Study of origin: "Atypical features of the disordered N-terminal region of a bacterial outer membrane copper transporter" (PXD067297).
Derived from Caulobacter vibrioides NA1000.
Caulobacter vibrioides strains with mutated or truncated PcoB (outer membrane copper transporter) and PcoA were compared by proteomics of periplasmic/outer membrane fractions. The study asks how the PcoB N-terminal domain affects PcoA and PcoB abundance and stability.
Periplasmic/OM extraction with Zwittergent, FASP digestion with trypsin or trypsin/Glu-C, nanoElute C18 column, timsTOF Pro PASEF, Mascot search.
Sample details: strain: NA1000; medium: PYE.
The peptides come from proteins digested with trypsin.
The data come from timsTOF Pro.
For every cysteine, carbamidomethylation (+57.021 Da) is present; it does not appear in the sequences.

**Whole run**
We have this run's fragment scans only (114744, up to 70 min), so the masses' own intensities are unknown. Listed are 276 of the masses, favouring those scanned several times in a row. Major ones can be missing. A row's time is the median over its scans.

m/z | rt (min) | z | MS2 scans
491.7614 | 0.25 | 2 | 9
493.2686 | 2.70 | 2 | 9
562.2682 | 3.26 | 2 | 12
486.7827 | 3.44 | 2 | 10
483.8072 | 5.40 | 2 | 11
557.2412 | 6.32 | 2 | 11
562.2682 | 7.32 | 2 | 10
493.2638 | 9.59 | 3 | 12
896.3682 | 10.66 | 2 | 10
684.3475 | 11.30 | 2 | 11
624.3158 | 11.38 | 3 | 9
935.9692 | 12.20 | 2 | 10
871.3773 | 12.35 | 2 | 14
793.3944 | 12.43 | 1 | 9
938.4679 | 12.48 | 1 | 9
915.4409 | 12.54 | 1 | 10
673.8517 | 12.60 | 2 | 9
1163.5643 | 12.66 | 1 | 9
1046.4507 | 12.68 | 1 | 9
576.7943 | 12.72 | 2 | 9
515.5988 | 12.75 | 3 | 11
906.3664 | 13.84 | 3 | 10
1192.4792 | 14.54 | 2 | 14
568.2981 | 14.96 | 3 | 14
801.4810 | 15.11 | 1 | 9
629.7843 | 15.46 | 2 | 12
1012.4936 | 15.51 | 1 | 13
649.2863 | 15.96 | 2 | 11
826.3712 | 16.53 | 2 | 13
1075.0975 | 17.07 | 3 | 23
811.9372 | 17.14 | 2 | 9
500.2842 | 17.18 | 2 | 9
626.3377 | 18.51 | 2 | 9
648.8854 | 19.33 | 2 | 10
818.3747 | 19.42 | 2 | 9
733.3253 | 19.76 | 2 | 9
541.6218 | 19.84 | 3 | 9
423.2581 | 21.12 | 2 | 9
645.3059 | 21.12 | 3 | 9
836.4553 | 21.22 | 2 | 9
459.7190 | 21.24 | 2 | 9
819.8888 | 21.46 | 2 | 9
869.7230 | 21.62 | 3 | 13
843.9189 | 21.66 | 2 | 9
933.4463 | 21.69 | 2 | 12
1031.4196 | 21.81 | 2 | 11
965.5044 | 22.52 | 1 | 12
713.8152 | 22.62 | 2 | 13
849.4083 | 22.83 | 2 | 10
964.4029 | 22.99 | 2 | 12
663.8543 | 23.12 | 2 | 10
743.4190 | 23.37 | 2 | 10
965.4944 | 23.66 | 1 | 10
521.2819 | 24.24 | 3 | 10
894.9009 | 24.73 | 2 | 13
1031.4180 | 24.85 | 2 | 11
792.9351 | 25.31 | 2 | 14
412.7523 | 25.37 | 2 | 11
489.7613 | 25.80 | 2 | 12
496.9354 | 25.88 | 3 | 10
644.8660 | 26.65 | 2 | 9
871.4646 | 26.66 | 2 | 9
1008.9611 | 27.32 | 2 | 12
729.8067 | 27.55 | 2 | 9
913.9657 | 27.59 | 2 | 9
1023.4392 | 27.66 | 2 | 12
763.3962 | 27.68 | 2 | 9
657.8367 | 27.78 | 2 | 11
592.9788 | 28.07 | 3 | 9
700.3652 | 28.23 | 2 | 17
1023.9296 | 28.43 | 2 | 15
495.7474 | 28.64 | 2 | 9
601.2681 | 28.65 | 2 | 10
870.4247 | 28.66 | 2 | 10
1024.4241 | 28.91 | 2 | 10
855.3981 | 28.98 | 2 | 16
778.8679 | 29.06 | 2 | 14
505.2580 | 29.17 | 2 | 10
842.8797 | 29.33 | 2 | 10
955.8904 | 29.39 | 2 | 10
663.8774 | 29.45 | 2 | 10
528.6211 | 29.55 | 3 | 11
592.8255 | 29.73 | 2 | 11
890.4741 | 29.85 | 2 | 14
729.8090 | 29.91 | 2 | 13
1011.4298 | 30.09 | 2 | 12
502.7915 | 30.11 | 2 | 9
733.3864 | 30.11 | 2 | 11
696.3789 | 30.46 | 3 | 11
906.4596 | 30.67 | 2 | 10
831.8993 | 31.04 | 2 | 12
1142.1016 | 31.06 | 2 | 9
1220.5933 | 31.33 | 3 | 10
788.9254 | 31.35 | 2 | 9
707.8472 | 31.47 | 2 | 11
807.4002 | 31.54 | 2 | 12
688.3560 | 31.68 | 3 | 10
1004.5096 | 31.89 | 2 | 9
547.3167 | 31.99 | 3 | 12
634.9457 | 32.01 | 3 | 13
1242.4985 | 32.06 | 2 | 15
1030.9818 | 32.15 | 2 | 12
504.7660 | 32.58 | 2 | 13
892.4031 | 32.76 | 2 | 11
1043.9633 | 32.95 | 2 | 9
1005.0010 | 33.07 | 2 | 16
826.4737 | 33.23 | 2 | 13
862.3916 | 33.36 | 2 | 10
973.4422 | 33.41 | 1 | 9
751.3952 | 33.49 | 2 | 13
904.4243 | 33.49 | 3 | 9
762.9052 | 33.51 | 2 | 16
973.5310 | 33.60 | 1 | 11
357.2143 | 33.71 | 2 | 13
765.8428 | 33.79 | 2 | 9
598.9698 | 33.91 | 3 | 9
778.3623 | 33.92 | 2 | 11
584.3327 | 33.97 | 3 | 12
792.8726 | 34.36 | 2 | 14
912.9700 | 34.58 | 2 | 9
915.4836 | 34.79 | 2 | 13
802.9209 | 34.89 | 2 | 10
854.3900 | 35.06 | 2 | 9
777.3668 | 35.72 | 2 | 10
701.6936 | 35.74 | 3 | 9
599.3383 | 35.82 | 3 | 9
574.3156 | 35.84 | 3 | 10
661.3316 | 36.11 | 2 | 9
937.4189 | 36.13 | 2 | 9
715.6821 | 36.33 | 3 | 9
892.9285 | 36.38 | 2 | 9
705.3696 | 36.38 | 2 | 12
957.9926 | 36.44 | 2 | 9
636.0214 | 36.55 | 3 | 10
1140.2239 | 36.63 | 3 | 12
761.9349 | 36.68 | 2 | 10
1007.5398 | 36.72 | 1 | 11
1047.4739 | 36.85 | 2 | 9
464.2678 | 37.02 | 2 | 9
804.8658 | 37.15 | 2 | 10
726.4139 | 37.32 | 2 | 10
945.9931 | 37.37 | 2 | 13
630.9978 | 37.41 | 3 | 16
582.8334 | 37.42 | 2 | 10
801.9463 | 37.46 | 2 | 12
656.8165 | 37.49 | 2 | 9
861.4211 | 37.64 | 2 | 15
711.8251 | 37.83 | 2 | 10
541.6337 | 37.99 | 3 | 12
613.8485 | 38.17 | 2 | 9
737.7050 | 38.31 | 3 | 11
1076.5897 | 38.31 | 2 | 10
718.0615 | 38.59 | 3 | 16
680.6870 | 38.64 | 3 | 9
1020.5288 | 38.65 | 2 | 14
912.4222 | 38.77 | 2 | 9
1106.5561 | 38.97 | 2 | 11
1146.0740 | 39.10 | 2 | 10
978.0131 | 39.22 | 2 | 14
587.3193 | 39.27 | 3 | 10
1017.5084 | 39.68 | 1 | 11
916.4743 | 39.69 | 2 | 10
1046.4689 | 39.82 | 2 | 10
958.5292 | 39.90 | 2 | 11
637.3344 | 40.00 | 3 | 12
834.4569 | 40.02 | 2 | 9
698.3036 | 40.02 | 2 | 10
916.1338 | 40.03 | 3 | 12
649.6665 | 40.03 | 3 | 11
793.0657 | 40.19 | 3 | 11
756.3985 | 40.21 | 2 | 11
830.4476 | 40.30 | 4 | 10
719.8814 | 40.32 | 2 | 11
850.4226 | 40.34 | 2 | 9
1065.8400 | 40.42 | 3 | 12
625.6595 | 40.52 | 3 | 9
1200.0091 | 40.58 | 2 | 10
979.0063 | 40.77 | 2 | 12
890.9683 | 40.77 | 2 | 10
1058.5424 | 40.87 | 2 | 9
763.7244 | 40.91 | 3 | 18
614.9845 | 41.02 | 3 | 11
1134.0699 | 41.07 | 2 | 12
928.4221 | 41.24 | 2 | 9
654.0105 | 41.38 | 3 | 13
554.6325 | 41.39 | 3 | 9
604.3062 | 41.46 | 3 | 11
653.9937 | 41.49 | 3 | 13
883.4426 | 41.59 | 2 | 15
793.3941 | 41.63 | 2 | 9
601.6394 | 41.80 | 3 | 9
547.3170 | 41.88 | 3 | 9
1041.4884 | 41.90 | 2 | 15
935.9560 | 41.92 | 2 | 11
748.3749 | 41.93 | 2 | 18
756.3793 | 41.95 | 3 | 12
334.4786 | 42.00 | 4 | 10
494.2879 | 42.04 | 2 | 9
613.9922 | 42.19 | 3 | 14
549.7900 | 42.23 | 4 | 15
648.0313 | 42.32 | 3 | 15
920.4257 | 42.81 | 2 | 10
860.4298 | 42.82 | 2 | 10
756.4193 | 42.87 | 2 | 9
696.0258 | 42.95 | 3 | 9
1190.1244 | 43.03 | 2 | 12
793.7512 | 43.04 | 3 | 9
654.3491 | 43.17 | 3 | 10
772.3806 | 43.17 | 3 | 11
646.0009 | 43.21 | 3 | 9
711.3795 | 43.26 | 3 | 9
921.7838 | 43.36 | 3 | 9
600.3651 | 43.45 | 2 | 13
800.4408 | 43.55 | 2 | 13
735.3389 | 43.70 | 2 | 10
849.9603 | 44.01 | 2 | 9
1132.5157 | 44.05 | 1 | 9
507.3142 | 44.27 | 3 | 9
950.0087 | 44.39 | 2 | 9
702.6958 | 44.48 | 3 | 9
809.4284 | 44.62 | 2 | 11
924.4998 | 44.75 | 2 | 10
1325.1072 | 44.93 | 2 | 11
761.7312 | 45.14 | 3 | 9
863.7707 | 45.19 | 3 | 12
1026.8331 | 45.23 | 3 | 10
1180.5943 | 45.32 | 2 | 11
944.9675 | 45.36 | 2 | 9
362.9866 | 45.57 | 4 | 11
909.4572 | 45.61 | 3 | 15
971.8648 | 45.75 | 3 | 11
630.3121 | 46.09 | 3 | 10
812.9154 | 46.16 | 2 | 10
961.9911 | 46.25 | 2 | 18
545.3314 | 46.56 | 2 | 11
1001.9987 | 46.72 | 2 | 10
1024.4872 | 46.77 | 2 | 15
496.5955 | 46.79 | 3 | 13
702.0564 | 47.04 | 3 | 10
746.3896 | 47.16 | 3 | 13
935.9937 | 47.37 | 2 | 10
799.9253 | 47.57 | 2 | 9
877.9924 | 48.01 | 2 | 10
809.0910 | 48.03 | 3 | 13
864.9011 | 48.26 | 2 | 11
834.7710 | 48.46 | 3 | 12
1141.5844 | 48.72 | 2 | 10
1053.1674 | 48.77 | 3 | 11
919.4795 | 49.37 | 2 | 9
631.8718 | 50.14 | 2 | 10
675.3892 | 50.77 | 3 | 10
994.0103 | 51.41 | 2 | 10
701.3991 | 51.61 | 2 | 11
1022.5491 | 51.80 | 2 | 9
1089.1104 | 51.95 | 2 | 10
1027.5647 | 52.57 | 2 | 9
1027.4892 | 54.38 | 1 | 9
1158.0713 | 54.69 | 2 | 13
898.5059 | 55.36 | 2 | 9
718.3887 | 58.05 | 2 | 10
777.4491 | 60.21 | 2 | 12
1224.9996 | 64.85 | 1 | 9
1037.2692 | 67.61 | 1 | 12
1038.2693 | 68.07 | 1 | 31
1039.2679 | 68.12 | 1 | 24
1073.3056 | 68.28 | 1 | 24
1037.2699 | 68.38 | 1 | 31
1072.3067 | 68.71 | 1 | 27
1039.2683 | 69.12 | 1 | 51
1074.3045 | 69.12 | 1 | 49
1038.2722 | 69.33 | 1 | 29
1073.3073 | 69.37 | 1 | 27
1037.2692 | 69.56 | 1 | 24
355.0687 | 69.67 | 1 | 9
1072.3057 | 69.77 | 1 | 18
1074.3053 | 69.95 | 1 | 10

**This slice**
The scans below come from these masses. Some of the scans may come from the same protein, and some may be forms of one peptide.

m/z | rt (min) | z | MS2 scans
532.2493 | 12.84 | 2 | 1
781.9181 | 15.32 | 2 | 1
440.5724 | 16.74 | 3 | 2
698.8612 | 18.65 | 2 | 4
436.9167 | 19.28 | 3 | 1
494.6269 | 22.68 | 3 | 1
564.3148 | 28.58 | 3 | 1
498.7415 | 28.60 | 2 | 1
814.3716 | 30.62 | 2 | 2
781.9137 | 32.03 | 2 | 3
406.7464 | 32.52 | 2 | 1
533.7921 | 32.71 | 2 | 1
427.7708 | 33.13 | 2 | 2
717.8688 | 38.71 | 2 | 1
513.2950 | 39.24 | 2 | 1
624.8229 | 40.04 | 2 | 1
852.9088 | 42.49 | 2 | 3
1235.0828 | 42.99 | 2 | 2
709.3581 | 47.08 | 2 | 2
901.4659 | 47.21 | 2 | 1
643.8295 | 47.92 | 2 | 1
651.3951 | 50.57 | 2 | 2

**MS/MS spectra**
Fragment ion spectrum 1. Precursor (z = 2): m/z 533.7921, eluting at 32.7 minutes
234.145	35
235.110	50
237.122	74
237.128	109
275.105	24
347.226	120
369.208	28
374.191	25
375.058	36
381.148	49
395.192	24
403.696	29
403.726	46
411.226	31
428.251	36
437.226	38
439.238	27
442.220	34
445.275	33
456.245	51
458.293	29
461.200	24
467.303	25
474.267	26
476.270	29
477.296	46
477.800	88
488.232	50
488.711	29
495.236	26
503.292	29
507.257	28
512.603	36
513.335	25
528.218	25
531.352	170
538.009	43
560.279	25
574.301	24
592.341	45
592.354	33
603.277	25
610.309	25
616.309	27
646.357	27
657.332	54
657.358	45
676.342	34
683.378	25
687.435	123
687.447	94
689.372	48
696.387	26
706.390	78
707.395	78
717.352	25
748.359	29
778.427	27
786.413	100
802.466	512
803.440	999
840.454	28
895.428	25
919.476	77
Ions assigned: 234.145: y2, 237.122: a2, 347.226: y3, 474.267: y9-H2O++, 513.335: y5-H2O, 531.352: y5, 687.435: y7, 802.466: y8
Leading candidate: TYN[+0.9840]GVALLSK
Certainty: high, 99%
Competing matches: -
Source protein: Exodeoxyribonuclease III (CCNA_02090, A0A0H3C856)

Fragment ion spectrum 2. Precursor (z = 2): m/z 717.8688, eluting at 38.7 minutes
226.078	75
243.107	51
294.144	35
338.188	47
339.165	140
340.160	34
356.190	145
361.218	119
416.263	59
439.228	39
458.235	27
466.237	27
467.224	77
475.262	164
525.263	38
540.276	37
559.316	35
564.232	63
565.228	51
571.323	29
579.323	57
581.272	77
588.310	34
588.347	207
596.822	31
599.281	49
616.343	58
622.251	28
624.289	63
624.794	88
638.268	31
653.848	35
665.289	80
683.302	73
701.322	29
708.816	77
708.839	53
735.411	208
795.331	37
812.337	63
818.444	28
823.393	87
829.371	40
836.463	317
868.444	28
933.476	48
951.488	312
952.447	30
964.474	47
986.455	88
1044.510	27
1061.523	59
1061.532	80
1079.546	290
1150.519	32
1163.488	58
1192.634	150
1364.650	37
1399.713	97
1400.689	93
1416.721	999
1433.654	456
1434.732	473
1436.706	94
Ions assigned: 226.078: b2-NH3, 243.107: b2, 338.188: b3-H2O, 339.165: b3-NH3, 356.190: b3, 361.218: y3, 458.235: y4-NH3, 466.237: b4-H2O, 467.224: b4-NH3, 475.262: y4, 540.276: y9++, 571.323: y5-NH3, 581.272: b5-H2O, 588.310: y10-NH3++, 588.347: y5, 596.822: y10++, 599.281: b5, 653.848: y11++, 683.302: b6-NH3, 735.411: y6, 818.444: y7-H2O, 829.371: b7-H2O, 836.463: y7, 933.476: y8-H2O, 951.488: y8, 1061.532: y9-H2O, 1079.546: y9, 1192.634: y10, 1434.732: parent
Leading candidate: QNLQDTFLNSVR
Certainty: high, 99%
Competing matches: -
Source protein: RNA-binding protein Hfq (hfq, B8GW92)
Probable second peptide in the scan: WPYYDEYGALR, charge 2, m/z 716.83; its peaks: 416.263: y4, 579.323: y5, 823.393: y7, 986.455: y8

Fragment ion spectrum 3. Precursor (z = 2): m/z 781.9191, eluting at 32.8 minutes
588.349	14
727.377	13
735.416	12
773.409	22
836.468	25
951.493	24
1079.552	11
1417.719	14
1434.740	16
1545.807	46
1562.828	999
Against scan 2, the neutral mass is about 128.10 Da heavier. Shared peaks include scan 2's y5, y6, y7, y8 and y9. Shifted by that mass: that scan's b5 to 727.377 (b6 here).
Ions assigned: 588.349: y5, 727.377: b6, 735.416: y6, 773.409: parent-NH3++, 836.468: y7, 951.493: y8, 1079.552: y9, 1417.719: y12-NH3, 1434.740: y12, 1562.828: parent
Leading candidate: KQNLQDTFLNSVR
Certainty: fairly high, 90%
Competing matches: -
Source protein: RNA-binding protein Hfq (hfq, B8GW92)

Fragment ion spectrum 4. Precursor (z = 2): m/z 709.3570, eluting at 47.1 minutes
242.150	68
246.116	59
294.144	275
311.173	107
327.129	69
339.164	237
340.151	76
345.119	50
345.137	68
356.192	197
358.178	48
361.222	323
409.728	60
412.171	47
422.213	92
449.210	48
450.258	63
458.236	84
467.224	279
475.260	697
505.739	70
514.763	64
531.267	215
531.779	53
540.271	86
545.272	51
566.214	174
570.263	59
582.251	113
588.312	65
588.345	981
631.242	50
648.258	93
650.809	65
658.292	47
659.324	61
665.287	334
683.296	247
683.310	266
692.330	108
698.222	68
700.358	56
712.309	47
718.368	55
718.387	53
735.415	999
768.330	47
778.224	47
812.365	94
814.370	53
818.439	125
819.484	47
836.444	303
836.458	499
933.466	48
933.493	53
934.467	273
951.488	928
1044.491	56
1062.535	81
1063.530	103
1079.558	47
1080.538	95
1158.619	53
Relative to scan 2, this peptide measures about 17.02 Da lighter. The peaks in common include that scan's y3, y4, y5, y6, y7, y8, y9 and y9++. Shifted by that mass: that scan's b3 to 339.164, b5 to 582.251.
Ions assigned: 242.150: int(LQ), 311.173: a3, 327.129: int(QDT-H2O), 339.164: b3, 345.137: int(QDT), 356.192: int(NLQ), 361.222: y3, 409.728: y7-H2O++, 449.210: b4-H2O, 458.236: y4-NH3, 467.224: b4, 475.260: y4, 531.267: y9-H2O++, 540.271: y9++, 582.251: b5, 588.312: y10-NH3++, 588.345: y5, 665.287: b6-H2O, 683.296: b6, 700.358: parent-H2O++, 718.387: y6-NH3, 735.415: y6, 812.365: b7-H2O, 818.439: y7-H2O, 836.458: y7, 933.466: y8-H2O, 934.467: y8-NH3, 951.488: y8, 1062.535: y9-NH3, 1063.530: y9-NH3 isotope, 1079.558: y9
Leading candidate: [-17.0265]-QNLQDTFLNSVR
Certainty: high, 99%
Competing matches: -
Source protein: RNA-binding protein Hfq (hfq, B8GW92)

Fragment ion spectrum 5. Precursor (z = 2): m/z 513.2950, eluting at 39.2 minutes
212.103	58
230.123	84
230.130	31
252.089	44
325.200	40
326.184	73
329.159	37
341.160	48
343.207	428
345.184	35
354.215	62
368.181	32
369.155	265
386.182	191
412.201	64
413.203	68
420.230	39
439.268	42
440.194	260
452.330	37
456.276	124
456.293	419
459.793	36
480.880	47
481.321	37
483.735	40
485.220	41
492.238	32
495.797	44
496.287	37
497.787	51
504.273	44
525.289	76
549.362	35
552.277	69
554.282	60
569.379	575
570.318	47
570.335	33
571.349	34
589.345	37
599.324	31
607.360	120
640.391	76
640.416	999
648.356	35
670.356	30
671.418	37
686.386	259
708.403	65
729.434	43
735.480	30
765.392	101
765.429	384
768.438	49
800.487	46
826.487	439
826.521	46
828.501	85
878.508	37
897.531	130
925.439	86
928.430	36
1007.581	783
Ions assigned: 325.200: y3-H2O, 326.184: y3-NH3, 329.159: int(AWA), 343.207: y3, 369.155: b3-NH3, 386.182: b3, 439.268: y4-NH3, 440.194: b4-NH3, 456.293: y4, 569.379: y5, 640.416: y6, 826.487: y7, 897.531: y8
Leading candidate: QAWALLPAR
Certainty: high, 99%
Competing matches: -
Source protein: DUF3089 domain-containing protein (CCNA_01500, A0A0H3C6S2)

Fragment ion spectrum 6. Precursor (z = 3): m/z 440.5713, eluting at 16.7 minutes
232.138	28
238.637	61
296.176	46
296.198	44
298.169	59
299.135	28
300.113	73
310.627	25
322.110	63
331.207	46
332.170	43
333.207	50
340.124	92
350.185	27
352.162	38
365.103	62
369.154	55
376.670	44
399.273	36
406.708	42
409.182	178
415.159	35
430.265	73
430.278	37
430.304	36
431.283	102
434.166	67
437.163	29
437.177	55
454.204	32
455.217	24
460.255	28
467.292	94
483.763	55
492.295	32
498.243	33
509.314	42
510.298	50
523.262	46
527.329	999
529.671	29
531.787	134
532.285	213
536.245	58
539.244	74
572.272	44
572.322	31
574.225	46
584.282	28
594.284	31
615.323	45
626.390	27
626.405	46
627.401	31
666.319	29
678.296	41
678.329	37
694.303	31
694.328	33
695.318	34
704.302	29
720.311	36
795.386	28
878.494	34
Ions assigned: 232.138: y2, 296.198: int(VPV), 331.207: y3, 340.124: int(SDH), 352.162: int(DHV), 430.278: y4, 437.177: int(PSDH), 510.298: y5-NH3, 527.329: y5, 531.787: y10++, 536.245: int(PSDHV), 539.244: b5-H2O, 626.405: y6, 666.319: a6, 694.303: b6, 878.494: y8
Leading candidate: EKPSDHVPVVGR
Certainty: high, 99%
Competing matches: -
Source protein: Exodeoxyribonuclease III (CCNA_02090, A0A0H3C856)

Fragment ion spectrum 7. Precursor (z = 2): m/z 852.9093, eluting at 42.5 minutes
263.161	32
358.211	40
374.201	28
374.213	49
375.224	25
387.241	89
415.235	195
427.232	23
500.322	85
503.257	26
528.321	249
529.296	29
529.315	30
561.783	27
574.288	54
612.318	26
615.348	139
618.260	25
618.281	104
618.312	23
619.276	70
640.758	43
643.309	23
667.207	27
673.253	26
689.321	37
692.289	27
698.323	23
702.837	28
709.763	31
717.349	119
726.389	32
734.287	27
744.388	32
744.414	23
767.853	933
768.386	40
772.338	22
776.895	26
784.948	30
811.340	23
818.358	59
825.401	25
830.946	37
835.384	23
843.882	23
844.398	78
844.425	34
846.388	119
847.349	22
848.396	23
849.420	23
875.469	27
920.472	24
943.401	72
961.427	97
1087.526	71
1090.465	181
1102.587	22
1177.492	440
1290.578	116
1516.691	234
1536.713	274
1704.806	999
Ions assigned: 358.211: int(LPF), 374.213: y3, 415.235: b4, 500.322: a5, 503.257: y4, 528.321: b5, 574.288: int(PFLSE), 615.348: b6, 618.281: y5, 717.349: y6, 726.389: b7-H2O, 744.388: b7, 767.853: y13++, 844.398: parent-NH3++, 846.388: y7, 943.401: y8-H2O, 961.427: y8, 1087.526: b10, 1090.465: y9, 1177.492: y10, 1290.578: y11, 1516.691: y13-H2O, 1704.806: parent
Leading candidate: GLPFLSEDEVDEQAR
Certainty: high, 99%
Competing matches: -
Source protein: Exodeoxyribonuclease III (CCNA_02090, A0A0H3C856)

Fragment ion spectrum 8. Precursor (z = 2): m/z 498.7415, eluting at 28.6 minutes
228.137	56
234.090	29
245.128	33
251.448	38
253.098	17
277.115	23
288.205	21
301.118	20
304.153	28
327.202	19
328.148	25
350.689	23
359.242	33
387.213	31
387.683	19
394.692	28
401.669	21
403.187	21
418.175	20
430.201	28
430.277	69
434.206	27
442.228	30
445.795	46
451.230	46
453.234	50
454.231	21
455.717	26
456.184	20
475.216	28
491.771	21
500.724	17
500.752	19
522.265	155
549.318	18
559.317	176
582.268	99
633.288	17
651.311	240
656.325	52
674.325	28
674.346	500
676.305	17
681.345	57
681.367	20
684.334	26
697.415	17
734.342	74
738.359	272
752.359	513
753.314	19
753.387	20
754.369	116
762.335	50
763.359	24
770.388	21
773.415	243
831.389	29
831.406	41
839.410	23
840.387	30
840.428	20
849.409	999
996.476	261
Ions assigned: 245.128: b2, 277.115: int(FE), 328.148: int(PTE), 434.206: y3-NH3, 451.230: y3, 475.216: b4, 522.265: y4, 633.288: y5-H2O, 651.311: y5, 734.342: y6-H2O, 752.359: y6, 831.406: y7-H2O, 849.409: y7, 996.476: parent
Leading candidate: FPTEAFER
Certainty: high, 99%
Competing matches: -
Source protein: Exodeoxyribonuclease III (CCNA_02090, A0A0H3C856)

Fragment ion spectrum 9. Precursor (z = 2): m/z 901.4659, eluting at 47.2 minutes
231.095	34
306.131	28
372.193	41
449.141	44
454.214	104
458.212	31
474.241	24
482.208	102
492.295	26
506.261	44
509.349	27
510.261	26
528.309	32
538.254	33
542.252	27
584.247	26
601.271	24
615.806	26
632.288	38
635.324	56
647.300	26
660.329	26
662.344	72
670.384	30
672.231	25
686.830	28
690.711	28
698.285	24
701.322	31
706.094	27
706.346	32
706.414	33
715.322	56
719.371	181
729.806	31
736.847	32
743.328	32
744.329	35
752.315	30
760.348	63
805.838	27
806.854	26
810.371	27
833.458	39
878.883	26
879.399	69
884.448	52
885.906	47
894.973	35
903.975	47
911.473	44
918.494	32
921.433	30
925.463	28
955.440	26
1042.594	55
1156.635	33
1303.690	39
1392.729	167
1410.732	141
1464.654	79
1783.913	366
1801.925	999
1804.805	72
Ions assigned: 482.208: b4-NH3, 506.261: y4, 662.344: y6, 719.371: y7, 743.328: b6-NH3, 760.348: b6, 1042.594: y10, 1156.635: y11, 1801.925: parent
Leading candidate: QPLCFNPLLGGVTTER
Certainty: fairly high, 90%
Competing matches: -
Source protein: DUF3089 domain-containing protein (CCNA_01500, A0A0H3C6S2)

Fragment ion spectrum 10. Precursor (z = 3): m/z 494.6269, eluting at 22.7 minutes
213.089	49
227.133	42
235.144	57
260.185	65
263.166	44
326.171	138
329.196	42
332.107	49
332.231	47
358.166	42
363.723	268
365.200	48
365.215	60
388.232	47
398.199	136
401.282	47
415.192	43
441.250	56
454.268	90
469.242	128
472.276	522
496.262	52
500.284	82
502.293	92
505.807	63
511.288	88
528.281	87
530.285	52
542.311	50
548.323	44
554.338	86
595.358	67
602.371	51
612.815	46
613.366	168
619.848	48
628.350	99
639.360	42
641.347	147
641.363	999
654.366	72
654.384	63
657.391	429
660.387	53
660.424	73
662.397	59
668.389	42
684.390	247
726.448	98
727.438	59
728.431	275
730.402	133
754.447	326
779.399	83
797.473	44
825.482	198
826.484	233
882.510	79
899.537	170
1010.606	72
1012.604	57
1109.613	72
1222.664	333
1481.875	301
Ions assigned: 213.089: int(PD), 326.171: int(PDL), 329.196: y6++, 415.192: int(REE), 454.268: y4-H2O, 472.276: y4, 505.807: b9++, 528.281: int(LREE), 554.338: b10++, 613.366: a5, 619.848: y11-NH3++, 628.350: y11++, 641.363: b5, 657.391: y6, 668.389: b12++, 726.448: a6, 728.431: y7, 754.447: b6, 825.482: b7, 882.510: b8, 1010.606: b9, 1222.664: b11, 1481.875: parent
Leading candidate: LLREEIAGKPDLK
Certainty: high, 99%
Competing matches: -
Source protein: DUF3089 domain-containing protein (CCNA_01500, A0A0H3C6S2)

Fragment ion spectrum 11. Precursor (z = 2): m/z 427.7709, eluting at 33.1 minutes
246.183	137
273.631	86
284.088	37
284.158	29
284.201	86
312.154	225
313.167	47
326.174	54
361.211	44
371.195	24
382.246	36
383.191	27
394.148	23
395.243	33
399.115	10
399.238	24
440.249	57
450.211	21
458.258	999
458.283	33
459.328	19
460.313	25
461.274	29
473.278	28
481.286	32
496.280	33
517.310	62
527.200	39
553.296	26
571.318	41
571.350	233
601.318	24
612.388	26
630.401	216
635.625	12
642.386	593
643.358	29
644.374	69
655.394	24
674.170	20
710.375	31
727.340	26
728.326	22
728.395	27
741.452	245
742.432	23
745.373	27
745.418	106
Ions assigned: 246.183: y2, 284.201: b3, 326.174: int(LPD), 361.211: y3, 440.249: y4-H2O, 458.258: y4, 571.350: y5, 642.386: y6, 741.452: y7
Leading candidate: LVALPDVK
Certainty: low, 50%
Competing matches: IVALPDVK (low, 50%)
The I/L forms fit the peaks equally well.
Source protein: Conserved hypothetical membrane protein (CCNA_02450, A0A0H3CAH2)

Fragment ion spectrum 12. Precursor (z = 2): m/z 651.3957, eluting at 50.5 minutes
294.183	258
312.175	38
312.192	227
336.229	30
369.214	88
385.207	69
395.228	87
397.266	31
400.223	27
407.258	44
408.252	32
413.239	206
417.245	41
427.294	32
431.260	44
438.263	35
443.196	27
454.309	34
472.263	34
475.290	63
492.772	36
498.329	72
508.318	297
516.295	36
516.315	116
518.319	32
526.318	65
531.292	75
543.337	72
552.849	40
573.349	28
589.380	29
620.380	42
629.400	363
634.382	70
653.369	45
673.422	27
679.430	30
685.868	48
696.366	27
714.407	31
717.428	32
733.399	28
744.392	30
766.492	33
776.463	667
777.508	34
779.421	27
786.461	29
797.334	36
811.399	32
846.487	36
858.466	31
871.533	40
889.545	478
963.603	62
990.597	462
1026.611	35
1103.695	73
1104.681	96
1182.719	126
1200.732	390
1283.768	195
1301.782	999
Ions assigned: 294.183: b3-H2O, 312.192: b3, 395.228: b4-H2O, 400.223: y4-NH3, 413.239: b4, 417.245: y4, 475.290: int(LTIF), 498.329: a5, 508.318: b5-H2O, 516.315: y5, 526.318: b5, 543.337: y10-H2O++, 629.400: y6, 776.463: y7, 786.461: b7, 889.545: y8, 990.597: y9, 1103.695: y10, 1182.719: y11-H2O, 1200.732: y11, 1301.782: parent
Leading candidate: TPLTIFLVNGVK
Certainty: high, 99%
Competing matches: -
Source protein: RNA-binding protein Hfq (hfq, B8GW92)

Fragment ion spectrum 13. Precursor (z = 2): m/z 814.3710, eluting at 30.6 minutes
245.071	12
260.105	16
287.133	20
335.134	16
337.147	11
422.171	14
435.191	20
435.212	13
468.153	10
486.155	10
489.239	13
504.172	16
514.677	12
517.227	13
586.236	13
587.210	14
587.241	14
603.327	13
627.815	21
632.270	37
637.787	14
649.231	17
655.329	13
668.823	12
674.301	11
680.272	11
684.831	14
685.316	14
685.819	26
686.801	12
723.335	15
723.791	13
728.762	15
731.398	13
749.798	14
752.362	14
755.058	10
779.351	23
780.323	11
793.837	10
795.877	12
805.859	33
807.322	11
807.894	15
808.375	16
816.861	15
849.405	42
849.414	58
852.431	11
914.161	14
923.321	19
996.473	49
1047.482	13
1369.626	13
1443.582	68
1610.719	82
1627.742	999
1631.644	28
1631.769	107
Ions assigned: 260.105: b2, 287.133: y2-NH3, 504.172: b4, 632.270: b5, 684.831: y11++, 752.362: y6, 779.351: b6, 805.859: parent-NH3++, 849.414: y7, 996.473: y8, 1627.742: parent
Leading candidate: CVDEKFPTEAFER
Certainty: fairly high, 90%
Competing matches: -
Source protein: Exodeoxyribonuclease III (CCNA_02090, A0A0H3C856)

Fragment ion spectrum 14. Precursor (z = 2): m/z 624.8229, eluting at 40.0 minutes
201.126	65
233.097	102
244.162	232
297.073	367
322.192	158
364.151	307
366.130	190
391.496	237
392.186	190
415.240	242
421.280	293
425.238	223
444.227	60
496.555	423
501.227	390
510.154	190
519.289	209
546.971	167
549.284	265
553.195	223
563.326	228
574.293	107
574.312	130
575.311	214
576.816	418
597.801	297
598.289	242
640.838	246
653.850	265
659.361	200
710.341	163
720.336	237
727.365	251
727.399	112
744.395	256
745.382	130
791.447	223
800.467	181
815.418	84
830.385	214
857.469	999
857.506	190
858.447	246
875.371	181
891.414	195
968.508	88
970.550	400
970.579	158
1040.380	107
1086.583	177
Ions assigned: 244.162: y2, 392.186: b3, 574.293: b5-H2O, 727.365: y7-NH3, 744.395: y7, 857.469: y8, 970.550: y9
Leading candidate: YDILSNALDPK
Certainty: low, 60%
Competing matches: -
Source protein: DUF3089 domain-containing protein (CCNA_01500, A0A0H3C6S2), if the peptide is right

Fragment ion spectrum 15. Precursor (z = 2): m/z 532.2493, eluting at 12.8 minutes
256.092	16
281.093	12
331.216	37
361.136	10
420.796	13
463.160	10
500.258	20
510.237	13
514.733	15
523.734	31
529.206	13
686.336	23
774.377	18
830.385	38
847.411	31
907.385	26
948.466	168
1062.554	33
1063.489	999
Ions assigned: 256.092: b3-H2O, 331.216: y2, 361.136: b4, 500.258: y4-NH3, 523.734: parent-NH3++, 529.206: b5-H2O, 686.336: y5-NH3, 830.385: y7-NH3, 847.411: y7, 948.466: y8, 1063.489: parent
Leading candidate: DTGSWADRR
Certainty: high, 99%
Competing matches: -
Source protein: DUF3089 domain-containing protein (CCNA_01500, A0A0H3C6S2)

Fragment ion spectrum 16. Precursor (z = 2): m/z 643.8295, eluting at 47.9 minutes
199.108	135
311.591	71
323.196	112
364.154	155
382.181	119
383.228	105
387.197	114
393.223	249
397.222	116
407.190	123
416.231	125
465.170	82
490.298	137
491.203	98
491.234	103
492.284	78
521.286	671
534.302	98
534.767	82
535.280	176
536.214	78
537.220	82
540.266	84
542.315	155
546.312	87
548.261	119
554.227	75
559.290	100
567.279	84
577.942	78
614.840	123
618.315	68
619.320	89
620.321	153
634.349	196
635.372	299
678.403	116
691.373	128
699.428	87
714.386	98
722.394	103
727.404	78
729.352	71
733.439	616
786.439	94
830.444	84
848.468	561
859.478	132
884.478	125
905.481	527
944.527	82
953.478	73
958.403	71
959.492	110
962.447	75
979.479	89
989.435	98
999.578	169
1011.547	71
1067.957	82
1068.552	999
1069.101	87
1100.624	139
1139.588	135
Ions assigned: 382.181: b3, 393.223: y3, 521.286: y4, 536.214: b5-H2O, 554.227: b5, 733.439: y6, 830.444: y7-H2O, 848.468: y7, 905.481: y8, 1068.552: y9, 1139.588: y10
Leading candidate: FAYGDVLQAFR
Certainty: high, 99%
Competing matches: -
Source protein: DUF3089 domain-containing protein (CCNA_01500, A0A0H3C6S2)

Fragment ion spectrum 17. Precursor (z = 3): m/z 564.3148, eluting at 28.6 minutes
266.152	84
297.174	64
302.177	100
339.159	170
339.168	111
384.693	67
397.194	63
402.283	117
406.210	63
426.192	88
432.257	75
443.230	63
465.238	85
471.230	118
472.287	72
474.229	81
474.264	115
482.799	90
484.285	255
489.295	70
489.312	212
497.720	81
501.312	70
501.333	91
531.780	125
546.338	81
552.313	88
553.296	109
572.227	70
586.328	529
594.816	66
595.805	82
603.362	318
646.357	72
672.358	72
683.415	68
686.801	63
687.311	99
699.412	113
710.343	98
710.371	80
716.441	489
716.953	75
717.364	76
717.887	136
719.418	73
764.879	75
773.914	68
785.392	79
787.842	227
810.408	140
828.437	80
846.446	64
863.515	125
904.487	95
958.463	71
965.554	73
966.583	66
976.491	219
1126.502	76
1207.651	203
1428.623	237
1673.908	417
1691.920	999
Relative to scan 3, this peptide measures about 128.10 Da heavier. Moved by the same mass: scan 3's y5 to 716.441 (y6 here), y6 to 863.515 (y7 here), y9 to 1207.651 (y10 here).
Ions assigned: 302.177: y5++, 402.283: y3, 432.257: y7++, 472.287: y4-NH3, 474.264: y8-NH3++, 484.285: b4, 489.312: y4, 531.780: y9-NH3++, 586.328: y5-NH3, 595.805: y10-NH3++, 603.362: y5, 699.412: y6-NH3, 710.343: b6-NH3, 716.441: y6, 717.887: y12++, 810.408: b7-H2O, 828.437: b7, 863.515: y7, 958.463: b8-NH3, 1207.651: y10
Leading candidate: KQNLQDTFLNSVRK
Certainty: high, 99%
Competing matches: -
Source protein: RNA-binding protein Hfq (hfq, B8GW92)

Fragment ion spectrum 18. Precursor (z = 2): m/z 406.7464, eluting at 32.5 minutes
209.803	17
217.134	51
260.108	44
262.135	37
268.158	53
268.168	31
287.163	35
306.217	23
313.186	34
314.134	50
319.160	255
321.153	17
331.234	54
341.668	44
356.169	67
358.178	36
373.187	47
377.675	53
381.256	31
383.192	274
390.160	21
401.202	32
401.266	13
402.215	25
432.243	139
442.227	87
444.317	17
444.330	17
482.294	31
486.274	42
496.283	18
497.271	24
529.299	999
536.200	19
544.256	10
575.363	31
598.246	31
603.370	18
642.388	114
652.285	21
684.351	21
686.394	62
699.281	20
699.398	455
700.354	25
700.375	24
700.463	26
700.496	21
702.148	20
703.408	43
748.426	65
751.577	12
Ions assigned: 262.135: y2, 313.186: y6-NH3++, 319.160: y3, 381.256: b4, 383.192: int(PLGD), 432.243: y4, 529.299: y5, 642.388: y6, 699.398: y7
Leading candidate: LGLPLGDK
Certainty: high, 99%
Competing matches: -
Source protein: Abi superfamily/CAAX amino terminal protease (CCNA_03885, A0A0H3IC28)

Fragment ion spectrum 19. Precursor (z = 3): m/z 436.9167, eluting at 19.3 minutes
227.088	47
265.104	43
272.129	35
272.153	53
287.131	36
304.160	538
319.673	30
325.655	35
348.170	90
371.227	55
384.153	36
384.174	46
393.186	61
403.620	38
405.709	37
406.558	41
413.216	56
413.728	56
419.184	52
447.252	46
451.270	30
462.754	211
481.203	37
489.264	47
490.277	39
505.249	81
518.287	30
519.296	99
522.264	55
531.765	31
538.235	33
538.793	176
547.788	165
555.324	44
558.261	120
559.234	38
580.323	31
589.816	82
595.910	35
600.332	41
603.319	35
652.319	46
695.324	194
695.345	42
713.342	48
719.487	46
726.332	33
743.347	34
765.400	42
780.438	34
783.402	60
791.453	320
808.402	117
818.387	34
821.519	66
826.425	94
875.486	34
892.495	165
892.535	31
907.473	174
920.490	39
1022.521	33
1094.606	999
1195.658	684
Ions assigned: 287.131: y2-NH3, 304.160: y2, 348.170: y5-NH3++, 371.227: int(TGLV), 413.216: y6++, 419.184: y3, 462.754: y7++, 519.296: y8++, 538.235: int(HRDE), 538.793: y9-H2O++, 558.261: y4-NH3, 589.816: y10-NH3++, 695.324: y5-NH3, 808.402: y6-NH3, 907.473: y7-NH3, 1094.606: y9, 1195.658: y10
Leading candidate: LTGLVIHRDER
Certainty: high, 99%
Competing matches: -
Source protein: Exodeoxyribonuclease III (CCNA_02090, A0A0H3C856)

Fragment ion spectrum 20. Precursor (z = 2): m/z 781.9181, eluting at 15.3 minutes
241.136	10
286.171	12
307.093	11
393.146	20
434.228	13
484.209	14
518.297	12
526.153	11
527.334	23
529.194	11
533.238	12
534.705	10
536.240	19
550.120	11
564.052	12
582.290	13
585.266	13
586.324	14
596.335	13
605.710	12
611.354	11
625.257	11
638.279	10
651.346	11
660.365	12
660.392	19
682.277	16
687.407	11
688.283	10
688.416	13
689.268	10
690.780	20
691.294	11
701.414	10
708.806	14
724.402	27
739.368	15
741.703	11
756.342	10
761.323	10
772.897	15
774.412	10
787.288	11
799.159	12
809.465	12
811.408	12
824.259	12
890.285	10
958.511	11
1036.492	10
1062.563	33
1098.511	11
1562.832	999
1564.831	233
Ions assigned: 527.334: y5, 651.346: y12-H2O++, 660.365: y12++, 724.402: y13++, 1036.492: b9, 1062.563: y10, 1562.832: parent
Leading candidate: DKEKPSDHVPVVGR
Certainty: fairly high, 90%
Competing matches: -
Source protein: Exodeoxyribonuclease III (CCNA_02090, A0A0H3C856)

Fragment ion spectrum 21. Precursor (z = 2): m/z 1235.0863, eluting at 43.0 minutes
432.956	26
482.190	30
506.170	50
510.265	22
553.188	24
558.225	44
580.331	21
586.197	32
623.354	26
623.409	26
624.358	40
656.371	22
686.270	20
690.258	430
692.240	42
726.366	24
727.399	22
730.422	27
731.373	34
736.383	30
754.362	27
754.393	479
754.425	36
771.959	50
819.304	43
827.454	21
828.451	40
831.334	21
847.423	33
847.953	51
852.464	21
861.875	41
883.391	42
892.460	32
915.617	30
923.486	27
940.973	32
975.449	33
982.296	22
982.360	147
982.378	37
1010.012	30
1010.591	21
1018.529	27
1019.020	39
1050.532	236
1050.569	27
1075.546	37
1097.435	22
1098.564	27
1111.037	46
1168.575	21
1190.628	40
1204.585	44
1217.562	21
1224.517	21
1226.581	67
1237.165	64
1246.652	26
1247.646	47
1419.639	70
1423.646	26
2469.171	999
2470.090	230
Ions assigned: 506.170: y5, 510.265: b5, 623.354: b6, 690.258: y7, 736.383: b7-H2O, 754.393: b7, 819.304: y8, 982.360: y9, 1050.532: b10, 1075.546: b20++, 1111.037: b21++, 1168.575: b22++, 1226.581: parent-NH3++, 1246.652: b12, 1419.639: y13, 2469.171: parent
Leading candidate: HAISTIMPAQPVQLYEPSADADD
Certainty: high, 99%
Competing matches: -
Source protein: RNA-binding protein Hfq (hfq, B8GW92)

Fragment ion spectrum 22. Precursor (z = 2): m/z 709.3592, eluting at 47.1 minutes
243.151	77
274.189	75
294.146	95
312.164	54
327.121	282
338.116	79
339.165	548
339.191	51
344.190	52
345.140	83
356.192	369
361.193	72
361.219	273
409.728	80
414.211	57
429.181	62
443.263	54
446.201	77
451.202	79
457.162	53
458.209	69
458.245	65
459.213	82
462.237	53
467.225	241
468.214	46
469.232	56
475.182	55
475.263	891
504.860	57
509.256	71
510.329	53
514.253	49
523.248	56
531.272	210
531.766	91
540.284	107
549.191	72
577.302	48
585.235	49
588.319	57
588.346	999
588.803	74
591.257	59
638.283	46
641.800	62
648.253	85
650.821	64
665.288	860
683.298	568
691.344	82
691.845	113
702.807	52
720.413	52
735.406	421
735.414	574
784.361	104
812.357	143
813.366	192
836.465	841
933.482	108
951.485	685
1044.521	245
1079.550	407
Same precursor as scan 4 and at about the same time. Shared peaks include that scan's y3, y4, y5, y6, y7, y8, y9 and y9++.
Ions assigned: 274.189: y2, 339.165: b3, 344.190: y3-NH3, 345.140: int(QDT), 356.192: int(NLQ), 361.219: y3, 409.728: y7-H2O++, 462.237: int(FLNS), 467.225: b4, 475.263: y4, 531.272: y9-H2O++, 531.766: y9-NH3++, 540.284: y9++, 588.346: y5, 665.288: b6-H2O, 683.298: b6, 735.414: y6, 812.357: b7-H2O, 836.465: y7, 933.482: y8-H2O, 951.485: y8, 1079.550: y9
Leading candidate: [-17.0265]-QNLQDTFLNSVR
Certainty: high, 99%
Competing matches: -
Source protein: RNA-binding protein Hfq (hfq, B8GW92)

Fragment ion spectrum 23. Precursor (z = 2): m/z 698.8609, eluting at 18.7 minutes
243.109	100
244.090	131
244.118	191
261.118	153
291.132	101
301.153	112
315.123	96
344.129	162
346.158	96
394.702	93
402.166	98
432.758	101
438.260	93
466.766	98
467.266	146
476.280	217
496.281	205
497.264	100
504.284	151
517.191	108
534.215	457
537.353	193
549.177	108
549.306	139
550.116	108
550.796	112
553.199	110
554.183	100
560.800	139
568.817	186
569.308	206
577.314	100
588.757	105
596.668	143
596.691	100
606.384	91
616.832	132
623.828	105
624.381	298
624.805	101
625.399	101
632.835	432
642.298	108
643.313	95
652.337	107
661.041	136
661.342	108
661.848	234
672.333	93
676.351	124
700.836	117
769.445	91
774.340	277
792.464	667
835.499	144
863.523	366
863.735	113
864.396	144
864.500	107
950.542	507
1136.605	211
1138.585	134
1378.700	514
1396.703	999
Ions assigned: 243.109: y3-H2O, 244.090: y3-NH3, 261.118: y3, 466.766: b10-H2O++, 467.266: b10-NH3++, 504.284: b11++, 517.191: y6-NH3, 534.215: y6, 537.353: b5, 568.817: b12++, 623.828: b13-H2O++, 624.381: b6, 632.835: b13++, 652.337: b14-H2O++, 661.342: b14++, 792.464: b8, 863.523: b9, 950.542: b10, 1136.605: b12
Leading candidate: IGRPLSPAASGEQGG
Certainty: high, 99%
Competing matches: -
Source protein: DUF3089 domain-containing protein (CCNA_01500, A0A0H3C6S2)

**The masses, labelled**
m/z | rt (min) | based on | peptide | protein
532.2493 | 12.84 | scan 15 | DTGSWADRR | DUF3089 domain-containing protein (A0A0H3C6S2)
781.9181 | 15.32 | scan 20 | DKEKPSDHVPVVGR | Exodeoxyribonuclease III (A0A0H3C856)
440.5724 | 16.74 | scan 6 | EKPSDHVPVVGR | Exodeoxyribonuclease III (A0A0H3C856)
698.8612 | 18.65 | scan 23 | IGRPLSPAASGEQGG | DUF3089 domain-containing protein (A0A0H3C6S2)
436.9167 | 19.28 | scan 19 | LTGLVIHRDER | Exodeoxyribonuclease III (A0A0H3C856)
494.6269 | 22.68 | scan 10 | LLREEIAGKPDLK | DUF3089 domain-containing protein (A0A0H3C6S2)
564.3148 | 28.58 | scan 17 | KQNLQDTFLNSVRK | hfq
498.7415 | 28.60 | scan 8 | FPTEAFER | Exodeoxyribonuclease III (A0A0H3C856)
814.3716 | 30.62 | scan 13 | CVDEKFPTEAFER | Exodeoxyribonuclease III (A0A0H3C856)
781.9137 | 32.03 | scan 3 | KQNLQDTFLNSVR | hfq
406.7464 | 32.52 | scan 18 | LGLPLGDK | Abi superfamily/CAAX amino terminal protease (A0A0H3IC28)
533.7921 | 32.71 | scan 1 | TYN[+0.9840]GVALLSK | Exodeoxyribonuclease III (A0A0H3C856)
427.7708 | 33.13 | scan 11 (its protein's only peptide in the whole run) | LVALPDVK (I or L uncertain) | Conserved hypothetical membrane protein (A0A0H3CAH2) (rests on one peptide)
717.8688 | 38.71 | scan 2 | QNLQDTFLNSVR | hfq
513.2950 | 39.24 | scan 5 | QAWALLPAR | DUF3089 domain-containing protein (A0A0H3C6S2)
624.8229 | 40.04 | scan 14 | YDILSNALDPK (uncertain) | DUF3089 domain-containing protein (A0A0H3C6S2), if the peptide is right
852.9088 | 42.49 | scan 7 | GLPFLSEDEVDEQAR | Exodeoxyribonuclease III (A0A0H3C856)
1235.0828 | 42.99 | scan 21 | HAISTIMPAQPVQLYEPSADADD | hfq
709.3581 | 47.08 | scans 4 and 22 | [-17.0265]-QNLQDTFLNSVR | hfq
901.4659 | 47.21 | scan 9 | QPLCFNPLLGGVTTER | DUF3089 domain-containing protein (A0A0H3C6S2)
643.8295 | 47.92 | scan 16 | FAYGDVLQAFR | DUF3089 domain-containing protein (A0A0H3C6S2)
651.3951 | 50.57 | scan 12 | TPLTIFLVNGVK | hfq

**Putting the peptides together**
- Scans 1, 6, 7, 8, 13, 19 and 20: 7 peptides of Exodeoxyribonuclease III (CCNA_02090, A0A0H3C856). These scans cover residues 37-49, 61-70, 79-93 and 235-259 of its 262 residues.
- Scans 2, 3, 4, 12, 17, 21 and 22: 5 peptides of RNA-binding protein Hfq (hfq, B8GW92). These scans cover residues 6-19, 22-33 and 60-82 of its 82 residues.
- Scans 5, 9, 10, 15, 16 and 23: 6 peptides of DUF3089 domain-containing protein (CCNA_01500, A0A0H3C6S2). These scans cover residues 60-68, 152-162, 189-201, 274-289, 338-346 and 370-384 of its 384 residues. Scan 14 may belong here too.